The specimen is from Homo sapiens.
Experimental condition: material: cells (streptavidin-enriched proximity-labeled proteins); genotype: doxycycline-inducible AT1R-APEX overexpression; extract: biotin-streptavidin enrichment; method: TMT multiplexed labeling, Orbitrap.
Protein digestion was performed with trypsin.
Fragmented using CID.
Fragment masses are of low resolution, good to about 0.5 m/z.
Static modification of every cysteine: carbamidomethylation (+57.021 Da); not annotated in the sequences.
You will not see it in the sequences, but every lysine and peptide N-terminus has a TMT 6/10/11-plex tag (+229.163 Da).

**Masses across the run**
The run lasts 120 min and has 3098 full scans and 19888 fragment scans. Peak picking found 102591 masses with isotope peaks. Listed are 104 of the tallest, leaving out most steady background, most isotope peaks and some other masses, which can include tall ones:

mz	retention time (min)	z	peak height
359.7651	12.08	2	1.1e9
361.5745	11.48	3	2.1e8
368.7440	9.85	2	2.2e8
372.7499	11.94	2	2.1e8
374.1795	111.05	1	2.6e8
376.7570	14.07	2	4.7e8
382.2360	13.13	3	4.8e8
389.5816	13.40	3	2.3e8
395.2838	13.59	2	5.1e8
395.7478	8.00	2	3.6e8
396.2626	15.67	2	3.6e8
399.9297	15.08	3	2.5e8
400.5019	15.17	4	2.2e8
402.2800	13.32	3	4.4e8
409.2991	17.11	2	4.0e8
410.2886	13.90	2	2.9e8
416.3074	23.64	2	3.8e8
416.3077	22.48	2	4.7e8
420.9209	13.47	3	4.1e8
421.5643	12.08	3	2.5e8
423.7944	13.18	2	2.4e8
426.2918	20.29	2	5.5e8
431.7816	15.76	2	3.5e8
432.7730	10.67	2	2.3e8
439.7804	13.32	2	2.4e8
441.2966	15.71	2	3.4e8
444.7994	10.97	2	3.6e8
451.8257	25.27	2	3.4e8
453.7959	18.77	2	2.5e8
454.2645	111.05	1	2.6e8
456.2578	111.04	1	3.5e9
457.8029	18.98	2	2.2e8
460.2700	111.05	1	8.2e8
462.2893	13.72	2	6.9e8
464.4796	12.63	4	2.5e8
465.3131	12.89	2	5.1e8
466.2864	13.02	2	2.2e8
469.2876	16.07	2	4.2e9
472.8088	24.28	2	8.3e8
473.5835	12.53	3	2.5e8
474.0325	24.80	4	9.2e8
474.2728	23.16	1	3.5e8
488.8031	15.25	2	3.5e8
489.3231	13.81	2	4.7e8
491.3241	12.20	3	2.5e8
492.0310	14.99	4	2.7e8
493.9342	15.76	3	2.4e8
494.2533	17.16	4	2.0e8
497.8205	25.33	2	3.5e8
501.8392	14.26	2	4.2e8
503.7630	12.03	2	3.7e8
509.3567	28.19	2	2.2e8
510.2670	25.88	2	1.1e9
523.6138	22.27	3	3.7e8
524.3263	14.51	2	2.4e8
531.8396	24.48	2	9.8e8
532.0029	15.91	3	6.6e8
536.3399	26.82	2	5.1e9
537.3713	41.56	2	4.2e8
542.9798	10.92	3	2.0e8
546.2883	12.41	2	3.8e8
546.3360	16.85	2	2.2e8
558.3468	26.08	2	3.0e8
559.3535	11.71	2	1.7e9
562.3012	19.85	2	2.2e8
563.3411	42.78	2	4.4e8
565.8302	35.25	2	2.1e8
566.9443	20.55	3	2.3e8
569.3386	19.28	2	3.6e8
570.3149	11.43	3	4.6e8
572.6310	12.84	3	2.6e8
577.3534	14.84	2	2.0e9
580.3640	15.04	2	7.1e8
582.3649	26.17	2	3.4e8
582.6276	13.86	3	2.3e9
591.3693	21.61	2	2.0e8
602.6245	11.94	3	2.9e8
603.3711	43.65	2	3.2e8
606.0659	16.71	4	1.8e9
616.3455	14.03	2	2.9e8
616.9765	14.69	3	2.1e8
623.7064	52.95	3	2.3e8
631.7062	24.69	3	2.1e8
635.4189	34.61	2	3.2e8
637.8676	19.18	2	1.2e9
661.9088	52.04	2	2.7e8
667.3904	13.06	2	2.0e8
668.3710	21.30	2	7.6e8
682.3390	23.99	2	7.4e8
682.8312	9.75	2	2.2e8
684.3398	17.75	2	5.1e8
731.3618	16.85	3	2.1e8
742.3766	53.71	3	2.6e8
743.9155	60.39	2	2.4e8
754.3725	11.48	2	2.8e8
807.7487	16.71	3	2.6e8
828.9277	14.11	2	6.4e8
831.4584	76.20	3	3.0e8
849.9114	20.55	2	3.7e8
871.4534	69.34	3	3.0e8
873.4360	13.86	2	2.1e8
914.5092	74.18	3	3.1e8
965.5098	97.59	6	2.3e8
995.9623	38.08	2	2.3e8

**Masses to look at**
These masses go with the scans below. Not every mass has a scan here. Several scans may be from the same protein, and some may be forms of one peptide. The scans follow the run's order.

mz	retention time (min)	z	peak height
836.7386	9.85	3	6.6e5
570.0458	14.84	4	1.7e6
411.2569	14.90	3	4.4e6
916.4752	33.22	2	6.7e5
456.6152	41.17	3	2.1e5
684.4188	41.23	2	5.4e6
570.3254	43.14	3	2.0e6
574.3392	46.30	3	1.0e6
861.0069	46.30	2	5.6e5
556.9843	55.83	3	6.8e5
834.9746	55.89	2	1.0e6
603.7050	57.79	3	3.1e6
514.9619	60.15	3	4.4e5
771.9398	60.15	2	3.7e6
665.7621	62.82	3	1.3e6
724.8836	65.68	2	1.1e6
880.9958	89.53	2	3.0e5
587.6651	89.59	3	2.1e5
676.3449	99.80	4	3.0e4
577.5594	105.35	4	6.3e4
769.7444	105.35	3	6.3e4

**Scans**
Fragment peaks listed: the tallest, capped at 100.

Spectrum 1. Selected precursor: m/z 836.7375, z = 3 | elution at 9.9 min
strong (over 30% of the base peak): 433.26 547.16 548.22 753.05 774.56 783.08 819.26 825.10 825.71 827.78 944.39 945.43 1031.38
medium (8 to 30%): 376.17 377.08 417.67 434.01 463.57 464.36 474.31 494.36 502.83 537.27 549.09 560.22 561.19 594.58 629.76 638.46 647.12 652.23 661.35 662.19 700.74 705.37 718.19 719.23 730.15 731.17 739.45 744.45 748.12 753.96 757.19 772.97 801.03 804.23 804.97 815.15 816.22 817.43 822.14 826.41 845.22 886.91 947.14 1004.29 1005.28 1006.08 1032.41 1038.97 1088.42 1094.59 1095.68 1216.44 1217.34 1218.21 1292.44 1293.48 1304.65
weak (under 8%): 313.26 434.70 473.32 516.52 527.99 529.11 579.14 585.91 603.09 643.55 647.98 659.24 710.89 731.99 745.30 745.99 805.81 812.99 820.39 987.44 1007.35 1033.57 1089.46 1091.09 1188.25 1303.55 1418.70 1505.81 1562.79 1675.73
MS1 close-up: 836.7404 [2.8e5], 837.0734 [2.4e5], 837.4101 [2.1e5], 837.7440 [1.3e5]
Identified fragments:
* 376.17 = y1 +K
* 433.26 = y2 +G
* 547.16 = y3 +N
* 661.35 = y4 +N
* 718.19 = y5 +G
* 947.14 = y7 +NN[+0.9840]
* 474.31 = y7²⁺
* 1004.29 = y8 +G
* 502.83 = y8²⁺
* 603.09 = y10²⁺ +NS
* 1292.44 = y11 +S
* 647.12 = y11²⁺
* 710.89 = y12²⁺ +Q
* 739.45 = y13²⁺ +G
* 783.08 = y14²⁺ +S
* 527.99 = b4
* 845.22 = b7 +TDT
* 944.39 = b8 +V
* 1031.38 = b9 +S
* 1088.42 = b10 +G
* 1216.44 = b11 +Q
* 1303.55 = b12 +S
* 652.23 = b12²⁺
* 753.05 = b14²⁺ +NS
* 1675.73 = b16 +GN
* 816.22 = y6-NH3
* 987.44 = y8-NH3
* 886.91 = b17-H2O²⁺
* 1032.41 = b9 isotope
* 1089.46 = b10 isotope
Peptide call: GPSGTDTVSGQSNSGNN[+0.9840]GNNGK [toss-up, 50%] or GPSGTDTVSGQSNSGNNGNN[+0.9840]GK [toss-up, 40%] or GPSGTDTVSGQSNSGNNGN[+0.9840]NGK [long shot, 5%]
The doubt is over which residue is modified.

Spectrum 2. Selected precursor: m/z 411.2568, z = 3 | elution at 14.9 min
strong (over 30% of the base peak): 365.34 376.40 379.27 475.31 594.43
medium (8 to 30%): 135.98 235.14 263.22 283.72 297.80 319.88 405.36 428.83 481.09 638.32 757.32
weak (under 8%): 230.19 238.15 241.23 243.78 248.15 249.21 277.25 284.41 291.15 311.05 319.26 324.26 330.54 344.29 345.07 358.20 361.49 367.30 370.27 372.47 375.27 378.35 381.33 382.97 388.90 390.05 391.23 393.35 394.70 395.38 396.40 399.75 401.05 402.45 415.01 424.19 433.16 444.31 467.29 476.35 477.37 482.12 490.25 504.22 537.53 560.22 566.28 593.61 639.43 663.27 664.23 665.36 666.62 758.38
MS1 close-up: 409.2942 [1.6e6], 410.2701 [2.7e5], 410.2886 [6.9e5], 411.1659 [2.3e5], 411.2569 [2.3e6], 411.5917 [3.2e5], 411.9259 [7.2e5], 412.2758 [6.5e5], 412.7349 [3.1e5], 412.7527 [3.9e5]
Identified fragments:
* 475.31 = y2 +VK
* 238.15 = y2²⁺
* 638.32 = y3 +Y
* 319.88 = y3²⁺
* 481.09 = b3 +HGG
* 241.23 = b3²⁺
* 594.43 = b4 +I
* 297.80 = b4²⁺
* 757.32 = b5 +Y
* 379.27 = b5²⁺
* 428.83 = b6²⁺ +V
* 376.40 = y4²⁺ or y1
* 135.98 = immonium Y
* 476.35 = y2 isotope
* 482.12 = b3 isotope
* 639.43 = y3 isotope
* 758.38 = b5 isotope
Peptide call: HGGIYVK [near certain, 99%]

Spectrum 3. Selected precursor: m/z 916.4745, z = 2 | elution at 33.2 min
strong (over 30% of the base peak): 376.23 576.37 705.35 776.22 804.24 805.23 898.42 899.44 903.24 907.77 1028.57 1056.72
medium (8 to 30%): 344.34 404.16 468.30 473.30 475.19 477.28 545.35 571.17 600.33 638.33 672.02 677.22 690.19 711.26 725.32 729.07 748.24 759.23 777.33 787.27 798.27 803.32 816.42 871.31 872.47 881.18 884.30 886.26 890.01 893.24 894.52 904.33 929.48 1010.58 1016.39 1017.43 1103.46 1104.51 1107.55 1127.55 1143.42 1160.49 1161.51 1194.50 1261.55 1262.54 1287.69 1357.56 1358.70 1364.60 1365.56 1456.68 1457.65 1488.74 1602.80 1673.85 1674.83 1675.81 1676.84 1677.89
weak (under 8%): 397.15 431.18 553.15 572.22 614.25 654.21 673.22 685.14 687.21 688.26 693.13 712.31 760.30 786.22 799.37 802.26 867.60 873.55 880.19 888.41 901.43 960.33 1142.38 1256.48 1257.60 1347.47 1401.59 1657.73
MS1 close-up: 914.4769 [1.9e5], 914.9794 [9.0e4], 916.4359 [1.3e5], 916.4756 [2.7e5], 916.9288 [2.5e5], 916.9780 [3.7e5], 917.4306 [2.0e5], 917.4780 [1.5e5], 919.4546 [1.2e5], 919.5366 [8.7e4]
Identified fragments:
* 376.23 = y1 +K
* 475.19 = y2 +V
* 638.33 = y3 +Y
* 725.32 = y4 +S
* 872.47 = y5 +F
* 1056.72 = y7 +PS
* 1127.55 = y8 +A
* 1287.69 = y9 +C
* 1401.59 = y10 +N
* 1488.74 = y11 +S
* 344.34 = b1 +N
* 431.18 = b2 +S
* 545.35 = b3 +N
* 705.35 = b4 +C
* 776.22 = b5 +A
* 960.33 = b7 +PS
* 1107.55 = b8 +F
* 1194.50 = b9 +S
* 1357.56 = b10 +Y
* 1456.68 = b11 +V
* 687.21 = b4-H2O
* 759.23 = b5-NH3
* 677.22 = a4
* 748.24 = a5
* 907.77 = prec-H2O²⁺
* 777.33 = b5 isotope
* 1358.70 = b10 isotope
* 1457.65 = b11 isotope
Peptide call: NSNCAPSFSYVK [near certain, 99%]

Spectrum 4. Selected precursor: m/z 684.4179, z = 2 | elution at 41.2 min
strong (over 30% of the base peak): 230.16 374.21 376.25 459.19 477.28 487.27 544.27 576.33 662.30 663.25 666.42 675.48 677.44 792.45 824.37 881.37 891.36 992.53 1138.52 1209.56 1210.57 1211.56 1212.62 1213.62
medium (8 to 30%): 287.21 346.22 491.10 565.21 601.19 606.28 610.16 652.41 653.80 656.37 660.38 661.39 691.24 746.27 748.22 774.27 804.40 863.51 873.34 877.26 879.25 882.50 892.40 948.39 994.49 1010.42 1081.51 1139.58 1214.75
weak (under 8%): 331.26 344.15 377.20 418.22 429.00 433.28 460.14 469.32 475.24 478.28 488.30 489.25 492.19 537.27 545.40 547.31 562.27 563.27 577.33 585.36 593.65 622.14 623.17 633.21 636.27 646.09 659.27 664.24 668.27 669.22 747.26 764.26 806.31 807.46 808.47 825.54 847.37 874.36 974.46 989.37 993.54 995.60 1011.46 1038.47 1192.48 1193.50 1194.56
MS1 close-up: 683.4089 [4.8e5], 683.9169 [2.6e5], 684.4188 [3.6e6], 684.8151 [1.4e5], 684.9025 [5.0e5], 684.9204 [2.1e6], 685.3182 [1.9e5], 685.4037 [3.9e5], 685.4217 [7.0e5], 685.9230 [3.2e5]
Identified fragments:
* 376.25 = y1 +K
* 477.28 = y2 +T
* 576.33 = y3 +V
* 677.44 = y4 +T
* 824.37 = y5 +F
* 881.37 = y6 +G
* 994.49 = y7 +L
* 1081.51 = y8 +S
* 287.21 = b1 +G
* 374.21 = b2 +S
* 487.27 = b3 +L
* 544.27 = b4 +G
* 691.24 = b5 +F
* 792.45 = b6 +T
* 891.36 = b7 +V
* 992.53 = b8 +T
* 660.38 = y4-NH3
* 469.32 = b3-H2O
* 974.46 = b8-H2O
* 346.22 = a2
* 459.19 = a3
* 863.51 = y6-H2O or a7
* 675.48 = prec-H2O²⁺
* 377.20 = y1 isotope
* 478.28 = y2 isotope
* 488.30 = b3 isotope
* 545.40 = b4 isotope
* 577.33 = y3 isotope
* 825.54 = y5 isotope
* 882.50 = y6 isotope
* 892.40 = b7 isotope
* 993.54 = b8 isotope
* 995.60 = y7 isotope
Peptide call: GSLGFTVTK [near certain, 99%]

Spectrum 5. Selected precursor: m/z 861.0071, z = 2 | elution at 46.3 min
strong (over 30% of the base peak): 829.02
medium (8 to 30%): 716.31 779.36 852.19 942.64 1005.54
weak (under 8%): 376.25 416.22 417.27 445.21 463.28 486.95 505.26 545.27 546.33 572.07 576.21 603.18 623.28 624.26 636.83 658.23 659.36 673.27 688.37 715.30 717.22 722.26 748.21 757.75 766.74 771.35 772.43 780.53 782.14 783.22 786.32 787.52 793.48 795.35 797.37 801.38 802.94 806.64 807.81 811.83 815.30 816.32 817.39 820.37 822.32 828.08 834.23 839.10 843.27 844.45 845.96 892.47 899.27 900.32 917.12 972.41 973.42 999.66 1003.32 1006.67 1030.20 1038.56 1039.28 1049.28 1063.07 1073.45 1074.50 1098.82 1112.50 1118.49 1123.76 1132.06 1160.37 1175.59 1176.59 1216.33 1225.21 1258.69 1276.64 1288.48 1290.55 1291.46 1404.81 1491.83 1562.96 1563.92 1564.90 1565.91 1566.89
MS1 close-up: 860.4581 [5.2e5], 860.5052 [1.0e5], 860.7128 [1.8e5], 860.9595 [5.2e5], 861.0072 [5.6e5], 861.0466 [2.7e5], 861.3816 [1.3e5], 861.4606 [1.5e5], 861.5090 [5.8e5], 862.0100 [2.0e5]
Identified fragments:
* 376.25 = y1 +K
* 463.28 = y2 +S
* 623.28 = y3 +C
* 722.26 = y4 +V
* 779.36 = y5 +G
* 892.47 = y6 +L
* 1005.54 = y7 +L
* 1175.59 = y9 +GI
* 1276.64 = y10 +T
* 546.33 = b3 +SQT
* 603.18 = b4 +G
* 716.31 = b5 +I
* 829.02 = b6 +L
* 942.64 = b7 +L
* 999.66 = b8 +G
* 688.37 = a5
* 852.19 = prec-H2O²⁺
* 624.26 = y3 isotope
* 717.22 = b5 isotope
* 780.53 = y5 isotope
* 1006.67 = y7 isotope
* 1176.59 = y9 isotope
Peptide call: SQTGILLGVCSK [near certain, 99%]

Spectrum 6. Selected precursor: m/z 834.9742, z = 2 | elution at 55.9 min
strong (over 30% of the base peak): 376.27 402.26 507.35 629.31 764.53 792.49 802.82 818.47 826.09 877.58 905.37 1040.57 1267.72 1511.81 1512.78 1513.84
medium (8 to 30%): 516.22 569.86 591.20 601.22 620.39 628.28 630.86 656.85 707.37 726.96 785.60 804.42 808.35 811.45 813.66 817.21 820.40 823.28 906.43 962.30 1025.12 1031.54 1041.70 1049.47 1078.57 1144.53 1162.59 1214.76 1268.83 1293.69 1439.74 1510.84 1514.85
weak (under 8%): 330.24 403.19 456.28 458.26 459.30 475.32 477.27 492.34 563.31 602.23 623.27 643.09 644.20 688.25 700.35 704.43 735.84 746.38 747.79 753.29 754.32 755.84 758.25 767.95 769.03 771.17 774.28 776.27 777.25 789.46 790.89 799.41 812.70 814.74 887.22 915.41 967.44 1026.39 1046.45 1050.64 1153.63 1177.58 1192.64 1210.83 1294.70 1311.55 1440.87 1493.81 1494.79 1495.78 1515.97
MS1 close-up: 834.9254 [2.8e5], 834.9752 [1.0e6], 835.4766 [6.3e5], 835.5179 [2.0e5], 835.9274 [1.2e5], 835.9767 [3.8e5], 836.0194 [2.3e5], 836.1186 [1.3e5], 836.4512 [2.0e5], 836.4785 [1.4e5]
Identified fragments:
* 376.27 = y1 +K
* 507.35 = y2 +M
* 620.39 = y3 +I
* 707.37 = y4 +S
* 764.53 = y5 +G
* 877.58 = y6 +I
* 1040.57 = y7 +Y
* 1153.63 = y8 +I
* 1210.83 = y9 +G
* 1267.72 = y10 +G
* 402.26 = b2 +GD
* 459.30 = b3 +G
* 516.22 = b4 +G
* 629.31 = b5 +I
* 792.49 = b6 +Y
* 905.37 = b7 +I
* 1049.47 = b9 +GS
* 1162.59 = b10 +I
* 1293.69 = b11 +M
* 746.38 = y5-H2O
* 1192.64 = y9-H2O
* 1031.54 = b9-H2O
* 1144.53 = b10-H2O
* 826.09 = prec-H2O²⁺
* 403.19 = b2 isotope
* 906.43 = b7 isotope
* 1041.70 = y7 isotope
* 1050.64 = b9 isotope
* 1268.83 = y10 isotope
* 1294.70 = b11 isotope
Peptide call: GDGGIYIGSIMK [near certain, 99%]

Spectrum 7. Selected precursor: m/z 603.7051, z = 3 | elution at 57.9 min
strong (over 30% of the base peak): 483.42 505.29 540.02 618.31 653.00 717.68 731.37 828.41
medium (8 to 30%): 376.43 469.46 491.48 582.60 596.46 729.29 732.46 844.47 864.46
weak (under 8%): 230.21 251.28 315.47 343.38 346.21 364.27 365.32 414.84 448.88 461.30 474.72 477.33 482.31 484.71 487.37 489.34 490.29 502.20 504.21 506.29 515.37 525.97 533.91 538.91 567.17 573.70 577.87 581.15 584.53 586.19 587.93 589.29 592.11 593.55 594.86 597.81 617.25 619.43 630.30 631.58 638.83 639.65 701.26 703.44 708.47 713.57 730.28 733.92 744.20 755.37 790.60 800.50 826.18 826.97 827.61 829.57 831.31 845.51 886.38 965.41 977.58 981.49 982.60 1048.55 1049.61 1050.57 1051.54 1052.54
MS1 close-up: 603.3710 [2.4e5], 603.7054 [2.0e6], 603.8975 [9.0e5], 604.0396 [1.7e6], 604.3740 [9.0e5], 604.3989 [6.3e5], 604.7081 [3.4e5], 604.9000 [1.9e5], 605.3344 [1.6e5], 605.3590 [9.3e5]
Identified fragments:
* 505.29 = y2 +EK
* 618.31 = y3 +L
* 731.37 = y4 +L
* 844.47 = y5 +L
* 981.49 = y6 +H
* 491.48 = y6²⁺
* 630.30 = b4
* 729.29 = b5 +V
* 828.41 = b6 +V
* 414.84 = b6²⁺
* 483.42 = b7²⁺ +H
* 540.02 = b8²⁺ +L
* 596.46 = b9²⁺ +L
* 653.00 = b10²⁺ +L
* 717.68 = b11²⁺ +E
* 506.29 = y2 isotope
* 619.43 = y3 isotope
* 730.28 = b5 isotope
* 732.46 = y4 isotope
* 829.57 = b6 isotope
* 845.51 = y5 isotope
* 982.60 = y6 isotope
Peptide call: NTGQVVHLLLEK [near certain, 99%]

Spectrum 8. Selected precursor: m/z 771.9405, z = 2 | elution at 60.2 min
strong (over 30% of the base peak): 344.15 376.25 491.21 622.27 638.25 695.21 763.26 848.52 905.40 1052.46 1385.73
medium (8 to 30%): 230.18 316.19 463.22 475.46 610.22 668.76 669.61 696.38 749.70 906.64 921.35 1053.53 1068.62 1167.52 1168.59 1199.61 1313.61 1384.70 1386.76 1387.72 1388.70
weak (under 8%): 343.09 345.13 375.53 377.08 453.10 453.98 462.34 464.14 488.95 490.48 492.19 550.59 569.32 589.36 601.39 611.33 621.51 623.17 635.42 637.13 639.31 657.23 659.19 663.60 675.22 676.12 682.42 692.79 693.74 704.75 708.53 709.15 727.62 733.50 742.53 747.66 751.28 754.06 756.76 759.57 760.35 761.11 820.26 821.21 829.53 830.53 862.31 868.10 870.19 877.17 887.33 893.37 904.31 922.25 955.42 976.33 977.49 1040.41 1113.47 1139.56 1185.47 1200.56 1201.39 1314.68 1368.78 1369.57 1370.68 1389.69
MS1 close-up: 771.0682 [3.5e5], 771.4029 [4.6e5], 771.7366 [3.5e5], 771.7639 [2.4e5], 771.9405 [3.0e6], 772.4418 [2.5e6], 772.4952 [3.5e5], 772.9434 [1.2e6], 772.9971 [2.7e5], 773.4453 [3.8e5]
Identified fragments:
* 376.25 = y1 +K
* 475.46 = y2 +V
* 622.27 = y3 +F
* 751.28 = y4 +E
* 848.52 = y5 +P
* 905.40 = y6 +G
* 1052.46 = y7 +F
* 1199.61 = y8 +F
* 344.15 = b1 +N
* 491.21 = b2 +F
* 638.25 = b3 +F
* 695.21 = b4 +G
* 921.35 = b6 +PE
* 1068.62 = b7 +F
* 1167.52 = b8 +V
* 904.31 = b6-NH3
* 316.19 = a1
* 463.22 = a2
* 610.22 = a3
* 763.26 = prec-H2O²⁺
* 377.08 = y1 isotope
* 492.19 = b2 isotope
* 623.17 = y3 isotope
* 639.31 = b3 isotope
* 696.38 = b4 isotope
* 922.25 = b6 isotope
* 1053.53 = y7 isotope
* 1168.59 = b8 isotope
* 1200.56 = y8 isotope
Peptide call: NFFGPEFVK [near certain, 99%]

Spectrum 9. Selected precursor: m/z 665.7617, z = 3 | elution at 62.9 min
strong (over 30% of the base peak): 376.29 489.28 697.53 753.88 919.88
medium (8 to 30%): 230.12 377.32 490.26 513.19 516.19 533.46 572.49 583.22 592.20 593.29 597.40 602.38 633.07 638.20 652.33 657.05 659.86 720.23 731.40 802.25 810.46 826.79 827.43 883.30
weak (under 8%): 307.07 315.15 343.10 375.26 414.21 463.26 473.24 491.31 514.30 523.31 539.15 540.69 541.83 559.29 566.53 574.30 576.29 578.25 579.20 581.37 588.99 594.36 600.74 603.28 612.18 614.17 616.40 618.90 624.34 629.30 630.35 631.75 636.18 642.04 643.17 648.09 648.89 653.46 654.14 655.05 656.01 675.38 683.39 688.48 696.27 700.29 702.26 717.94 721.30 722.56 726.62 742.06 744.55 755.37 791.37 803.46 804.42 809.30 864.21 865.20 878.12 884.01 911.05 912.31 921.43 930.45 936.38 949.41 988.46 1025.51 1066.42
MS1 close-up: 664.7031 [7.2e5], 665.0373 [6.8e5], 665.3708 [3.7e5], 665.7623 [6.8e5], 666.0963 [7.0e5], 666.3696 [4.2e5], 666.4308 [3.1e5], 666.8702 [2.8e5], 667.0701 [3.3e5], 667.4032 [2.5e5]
Identified fragments:
* 376.29 = y1 +K
* 489.28 = y2 +L
* 602.38 = y3 +I
* 731.40 = y4 +E
* 930.45 = y6 +QA
* 826.79 = y13²⁺
* 343.10 = b1 +L
* 414.21 = b2 +A
* 513.19 = b3 +V
* 533.46 = b8²⁺
* 597.40 = b9²⁺ +Q
* 633.07 = b10²⁺ +A
* 697.53 = b11²⁺ +E
* 753.88 = b12²⁺ +I
* 810.46 = b13²⁺ +L
* 652.33 = b4-NH3
* 315.15 = a1
* 659.86 = prec-H2O³⁺
* 377.32 = y1 isotope
* 490.26 = y2 isotope
* 603.28 = y3 isotope
* 653.46 = b4-NH3 isotope
Peptide call: LAVRPLSVQAEILK [near certain, 99%]

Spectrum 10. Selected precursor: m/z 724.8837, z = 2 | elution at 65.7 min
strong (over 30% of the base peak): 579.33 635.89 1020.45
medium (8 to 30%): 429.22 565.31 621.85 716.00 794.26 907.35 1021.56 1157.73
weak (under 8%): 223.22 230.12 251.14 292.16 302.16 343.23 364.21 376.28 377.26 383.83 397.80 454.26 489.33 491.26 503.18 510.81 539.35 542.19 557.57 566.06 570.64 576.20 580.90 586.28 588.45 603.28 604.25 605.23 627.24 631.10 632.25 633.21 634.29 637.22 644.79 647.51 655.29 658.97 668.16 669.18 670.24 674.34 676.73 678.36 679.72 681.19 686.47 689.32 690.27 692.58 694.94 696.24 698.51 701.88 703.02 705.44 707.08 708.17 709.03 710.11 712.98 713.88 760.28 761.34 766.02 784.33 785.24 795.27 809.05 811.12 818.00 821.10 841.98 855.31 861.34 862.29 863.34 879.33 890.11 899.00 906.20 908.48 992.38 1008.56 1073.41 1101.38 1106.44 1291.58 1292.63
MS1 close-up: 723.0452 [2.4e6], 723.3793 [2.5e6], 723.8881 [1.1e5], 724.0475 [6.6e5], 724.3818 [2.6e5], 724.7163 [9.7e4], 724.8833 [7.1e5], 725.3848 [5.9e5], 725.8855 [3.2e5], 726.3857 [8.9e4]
Identified fragments:
* 292.16 = y2 +LC
* 429.22 = y3 +H
* 542.19 = y4 +L
* 655.29 = y5 +L
* 1106.44 = y8 +CQY
* 631.10 = b3 +ICQ
* 794.26 = b4 +Y
* 907.35 = b5 +L
* 1020.45 = b6 +L
* 1157.73 = b7 +H
* 579.33 = b7²⁺
* 635.89 = b8²⁺ +L
* 716.00 = prec-H2O²⁺
* 632.25 = b3 isotope
* 795.27 = b4 isotope
* 908.48 = b5 isotope
* 1021.56 = b6 isotope
Peptide call: ICQYLLHLC [near certain, 99%]

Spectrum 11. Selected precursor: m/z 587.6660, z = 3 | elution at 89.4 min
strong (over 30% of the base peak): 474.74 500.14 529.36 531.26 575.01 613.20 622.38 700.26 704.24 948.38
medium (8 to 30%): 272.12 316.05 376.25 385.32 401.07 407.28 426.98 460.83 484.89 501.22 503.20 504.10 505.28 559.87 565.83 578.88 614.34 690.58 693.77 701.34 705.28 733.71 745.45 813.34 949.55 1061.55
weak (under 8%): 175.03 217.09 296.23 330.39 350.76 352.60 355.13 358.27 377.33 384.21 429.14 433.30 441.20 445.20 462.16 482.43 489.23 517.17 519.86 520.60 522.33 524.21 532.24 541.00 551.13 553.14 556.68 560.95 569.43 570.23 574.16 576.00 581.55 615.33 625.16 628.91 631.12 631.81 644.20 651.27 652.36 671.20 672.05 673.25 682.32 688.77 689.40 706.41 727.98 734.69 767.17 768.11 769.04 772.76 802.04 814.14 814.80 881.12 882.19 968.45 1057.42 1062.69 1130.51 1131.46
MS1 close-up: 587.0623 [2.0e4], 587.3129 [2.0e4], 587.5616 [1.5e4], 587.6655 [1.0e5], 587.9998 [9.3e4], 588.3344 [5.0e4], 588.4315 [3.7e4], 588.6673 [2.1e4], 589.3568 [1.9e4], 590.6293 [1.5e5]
Identified fragments:
* 175.03 = y1 +R
* 272.12 = y2 +P
* 385.32 = y3 +L
* 500.14 = y4 +D
* 613.20 = y5 +L
* 700.26 = y6 +S
* 350.76 = y6²⁺
* 813.34 = y7 +I
* 407.28 = y7²⁺
* 1057.42 = y9 +PF
* 529.36 = y9²⁺
* 462.16 = b2 +MT
* 704.24 = b4 +IE
* 401.07 = b5²⁺ +P
* 948.38 = b6 +F
* 474.74 = b6²⁺
* 1061.55 = b7 +I
* 531.26 = b7²⁺
* 575.01 = b8²⁺ +S
* 688.77 = b10²⁺ +LD
* 745.45 = b11²⁺ +L
* 1130.51 = b8-H2O
* 565.83 = b8-H2O²⁺
* 622.38 = b9-H2O²⁺
* 501.22 = y4 isotope
* 614.34 = y5 isotope
* 701.34 = y6 isotope
* 705.28 = b4 isotope
* 949.55 = b6 isotope
* 1062.69 = b7 isotope
* 1131.46 = b8-H2O isotope
Peptide call: MTIEPFISLDLPR [near certain, 99%]

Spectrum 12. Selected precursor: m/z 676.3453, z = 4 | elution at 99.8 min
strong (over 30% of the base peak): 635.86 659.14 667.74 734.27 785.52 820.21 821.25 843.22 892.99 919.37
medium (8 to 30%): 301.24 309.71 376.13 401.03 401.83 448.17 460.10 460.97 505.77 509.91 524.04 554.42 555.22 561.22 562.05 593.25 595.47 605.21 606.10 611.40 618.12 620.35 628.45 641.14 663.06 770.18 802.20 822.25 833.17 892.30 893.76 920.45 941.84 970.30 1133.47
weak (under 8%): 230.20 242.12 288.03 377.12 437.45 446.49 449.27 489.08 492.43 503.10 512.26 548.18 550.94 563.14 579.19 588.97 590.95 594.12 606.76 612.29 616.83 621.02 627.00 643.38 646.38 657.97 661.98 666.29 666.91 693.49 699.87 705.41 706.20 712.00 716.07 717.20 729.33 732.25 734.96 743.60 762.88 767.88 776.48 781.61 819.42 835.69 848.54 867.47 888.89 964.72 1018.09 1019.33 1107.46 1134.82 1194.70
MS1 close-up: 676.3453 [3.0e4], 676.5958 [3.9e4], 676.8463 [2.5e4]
Identified fragments:
* 401.03 = y3 +PER
* 548.18 = y4 +F
* 605.21 = y5 +G
* 734.27 = y6 +E
* 833.17 = y7 +V
* 970.30 = y8 +H
* 1107.46 = y9 +H
* 554.42 = y9²⁺
* 635.86 = y10²⁺ +Y
* 785.52 = y12²⁺ +WL
* 524.04 = y12³⁺
* 892.30 = y14²⁺ +VD
* 595.47 = y14³⁺
* 941.84 = y15²⁺ +V
* 628.45 = y15³⁺
* 448.17 = b2 +AF
* 561.22 = b3 +L
* 309.71 = b4²⁺ +G
* 705.41 = b5 +S
* 820.21 = b6 +D
* 919.37 = b7 +V
* 460.10 = b7²⁺
* 1133.47 = b9 +VD
* 618.12 = b4 or b14-H2O³⁺
* 843.22 = y13²⁺ or b20³⁺
* 449.27 = b2 isotope
* 821.25 = b6 isotope
* 920.45 = b7 isotope
Peptide call: AFLGSDVVDWLYHHVEGFPER [near certain, 99%]

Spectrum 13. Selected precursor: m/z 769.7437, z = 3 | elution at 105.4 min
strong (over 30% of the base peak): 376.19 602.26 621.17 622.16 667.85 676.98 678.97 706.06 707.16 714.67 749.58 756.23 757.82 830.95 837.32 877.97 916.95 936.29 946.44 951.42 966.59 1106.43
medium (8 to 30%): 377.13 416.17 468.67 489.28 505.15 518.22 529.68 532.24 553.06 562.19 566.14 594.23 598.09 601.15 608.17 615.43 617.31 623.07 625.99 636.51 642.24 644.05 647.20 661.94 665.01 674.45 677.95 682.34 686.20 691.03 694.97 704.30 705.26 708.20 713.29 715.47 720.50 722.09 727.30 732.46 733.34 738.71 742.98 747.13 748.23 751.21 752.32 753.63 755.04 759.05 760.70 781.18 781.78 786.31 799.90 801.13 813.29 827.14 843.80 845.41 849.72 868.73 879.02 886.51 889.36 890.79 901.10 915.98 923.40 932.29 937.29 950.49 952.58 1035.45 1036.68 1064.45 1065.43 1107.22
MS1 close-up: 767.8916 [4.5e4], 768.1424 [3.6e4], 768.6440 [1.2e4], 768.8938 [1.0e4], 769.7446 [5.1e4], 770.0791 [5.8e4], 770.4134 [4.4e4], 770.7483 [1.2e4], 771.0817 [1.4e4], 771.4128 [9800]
Identified fragments:
* 553.06 = y4
* 682.34 = y5 +E
* 781.18 = y6 +V
* 951.42 = y8 +GL
* 1064.45 = y9 +I
* 601.15 = y10²⁺ +H
* 686.20 = y12²⁺ +VA
* 932.29 = y16²⁺
* 706.06 = b4
* 837.32 = b5 +M
* 936.29 = b6 +V
* 1035.45 = b7 +V
* 1106.43 = b8 +A
* 678.97 = b10²⁺ +HI
* 707.16 = b11²⁺ +G
* 813.29 = b13²⁺ +LV
* 877.97 = b14²⁺ +E
* 946.44 = b15²⁺ +H
* 714.67 = b17³⁺ +HL
* 416.17 = y3 or a2
* 622.16 = b9²⁺ or y16³⁺
* 937.29 = b6 isotope
* 952.58 = y8 isotope
* 1065.43 = y9 isotope
Peptide call: DVFDMVVAHIGLVEHHLF [near certain, 99%]

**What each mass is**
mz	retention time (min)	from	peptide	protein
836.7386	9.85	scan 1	GPSGTDTVSGQSNSGNN[+0.9840]GNNGK (site uncertain)	TNRC6B
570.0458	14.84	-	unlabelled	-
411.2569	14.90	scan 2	HGGIYVK	PTPN13 (or a close relative)
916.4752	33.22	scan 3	NSNCAPSFSYVK	PTPN13
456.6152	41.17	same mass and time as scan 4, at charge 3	GSLGFTVTK	PTPN13
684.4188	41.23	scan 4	GSLGFTVTK	PTPN13
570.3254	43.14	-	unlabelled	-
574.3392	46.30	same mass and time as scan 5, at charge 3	SQTGILLGVCSK	PTPN13
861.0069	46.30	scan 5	SQTGILLGVCSK	PTPN13
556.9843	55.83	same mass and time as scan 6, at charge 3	GDGGIYIGSIMK	DVL2 (or a close relative)
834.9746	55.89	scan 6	GDGGIYIGSIMK	DVL2 (or a close relative)
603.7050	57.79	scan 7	NTGQVVHLLLEK	PTPN13
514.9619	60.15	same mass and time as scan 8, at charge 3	NFFGPEFVK	PTPN13
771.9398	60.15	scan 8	NFFGPEFVK	PTPN13
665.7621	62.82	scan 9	LAVRPLSVQAEILK	PTPN13
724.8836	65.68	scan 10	ICQYLLHLC	PTPN13
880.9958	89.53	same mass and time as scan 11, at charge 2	MTIEPFISLDLPR	PTPN13
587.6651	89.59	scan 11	MTIEPFISLDLPR	PTPN13
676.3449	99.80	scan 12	AFLGSDVVDWLYHHVEGFPER	DVL2
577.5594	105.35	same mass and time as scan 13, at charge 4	DVFDMVVAHIGLVEHHLF	PTPN13
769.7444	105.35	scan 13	DVFDMVVAHIGLVEHHLF	PTPN13

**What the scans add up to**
- Scans 2, 3, 4, 5, 7, 8, 9, 10, 11 and 13: 10 peptides of Tyrosine-protein phosphatase non-receptor type 13 (PTPN13, Q12923). These scans cover residues 159-170, 537-558, 596-613, 789-800, 853-861, 920-933, 1392-1398, 1440-1451 and 1797-1805 of its 2485 residues. 1 of the peptides could also come from a close relative.
- Scans 6 and 12: 2 peptides of Segment polarity protein dishevelled homolog DVL-2 (DVL2, O14641). These scans cover residues 290-301 and 452-472 of its 736 residues. 1 of the peptides could also come from a close relative.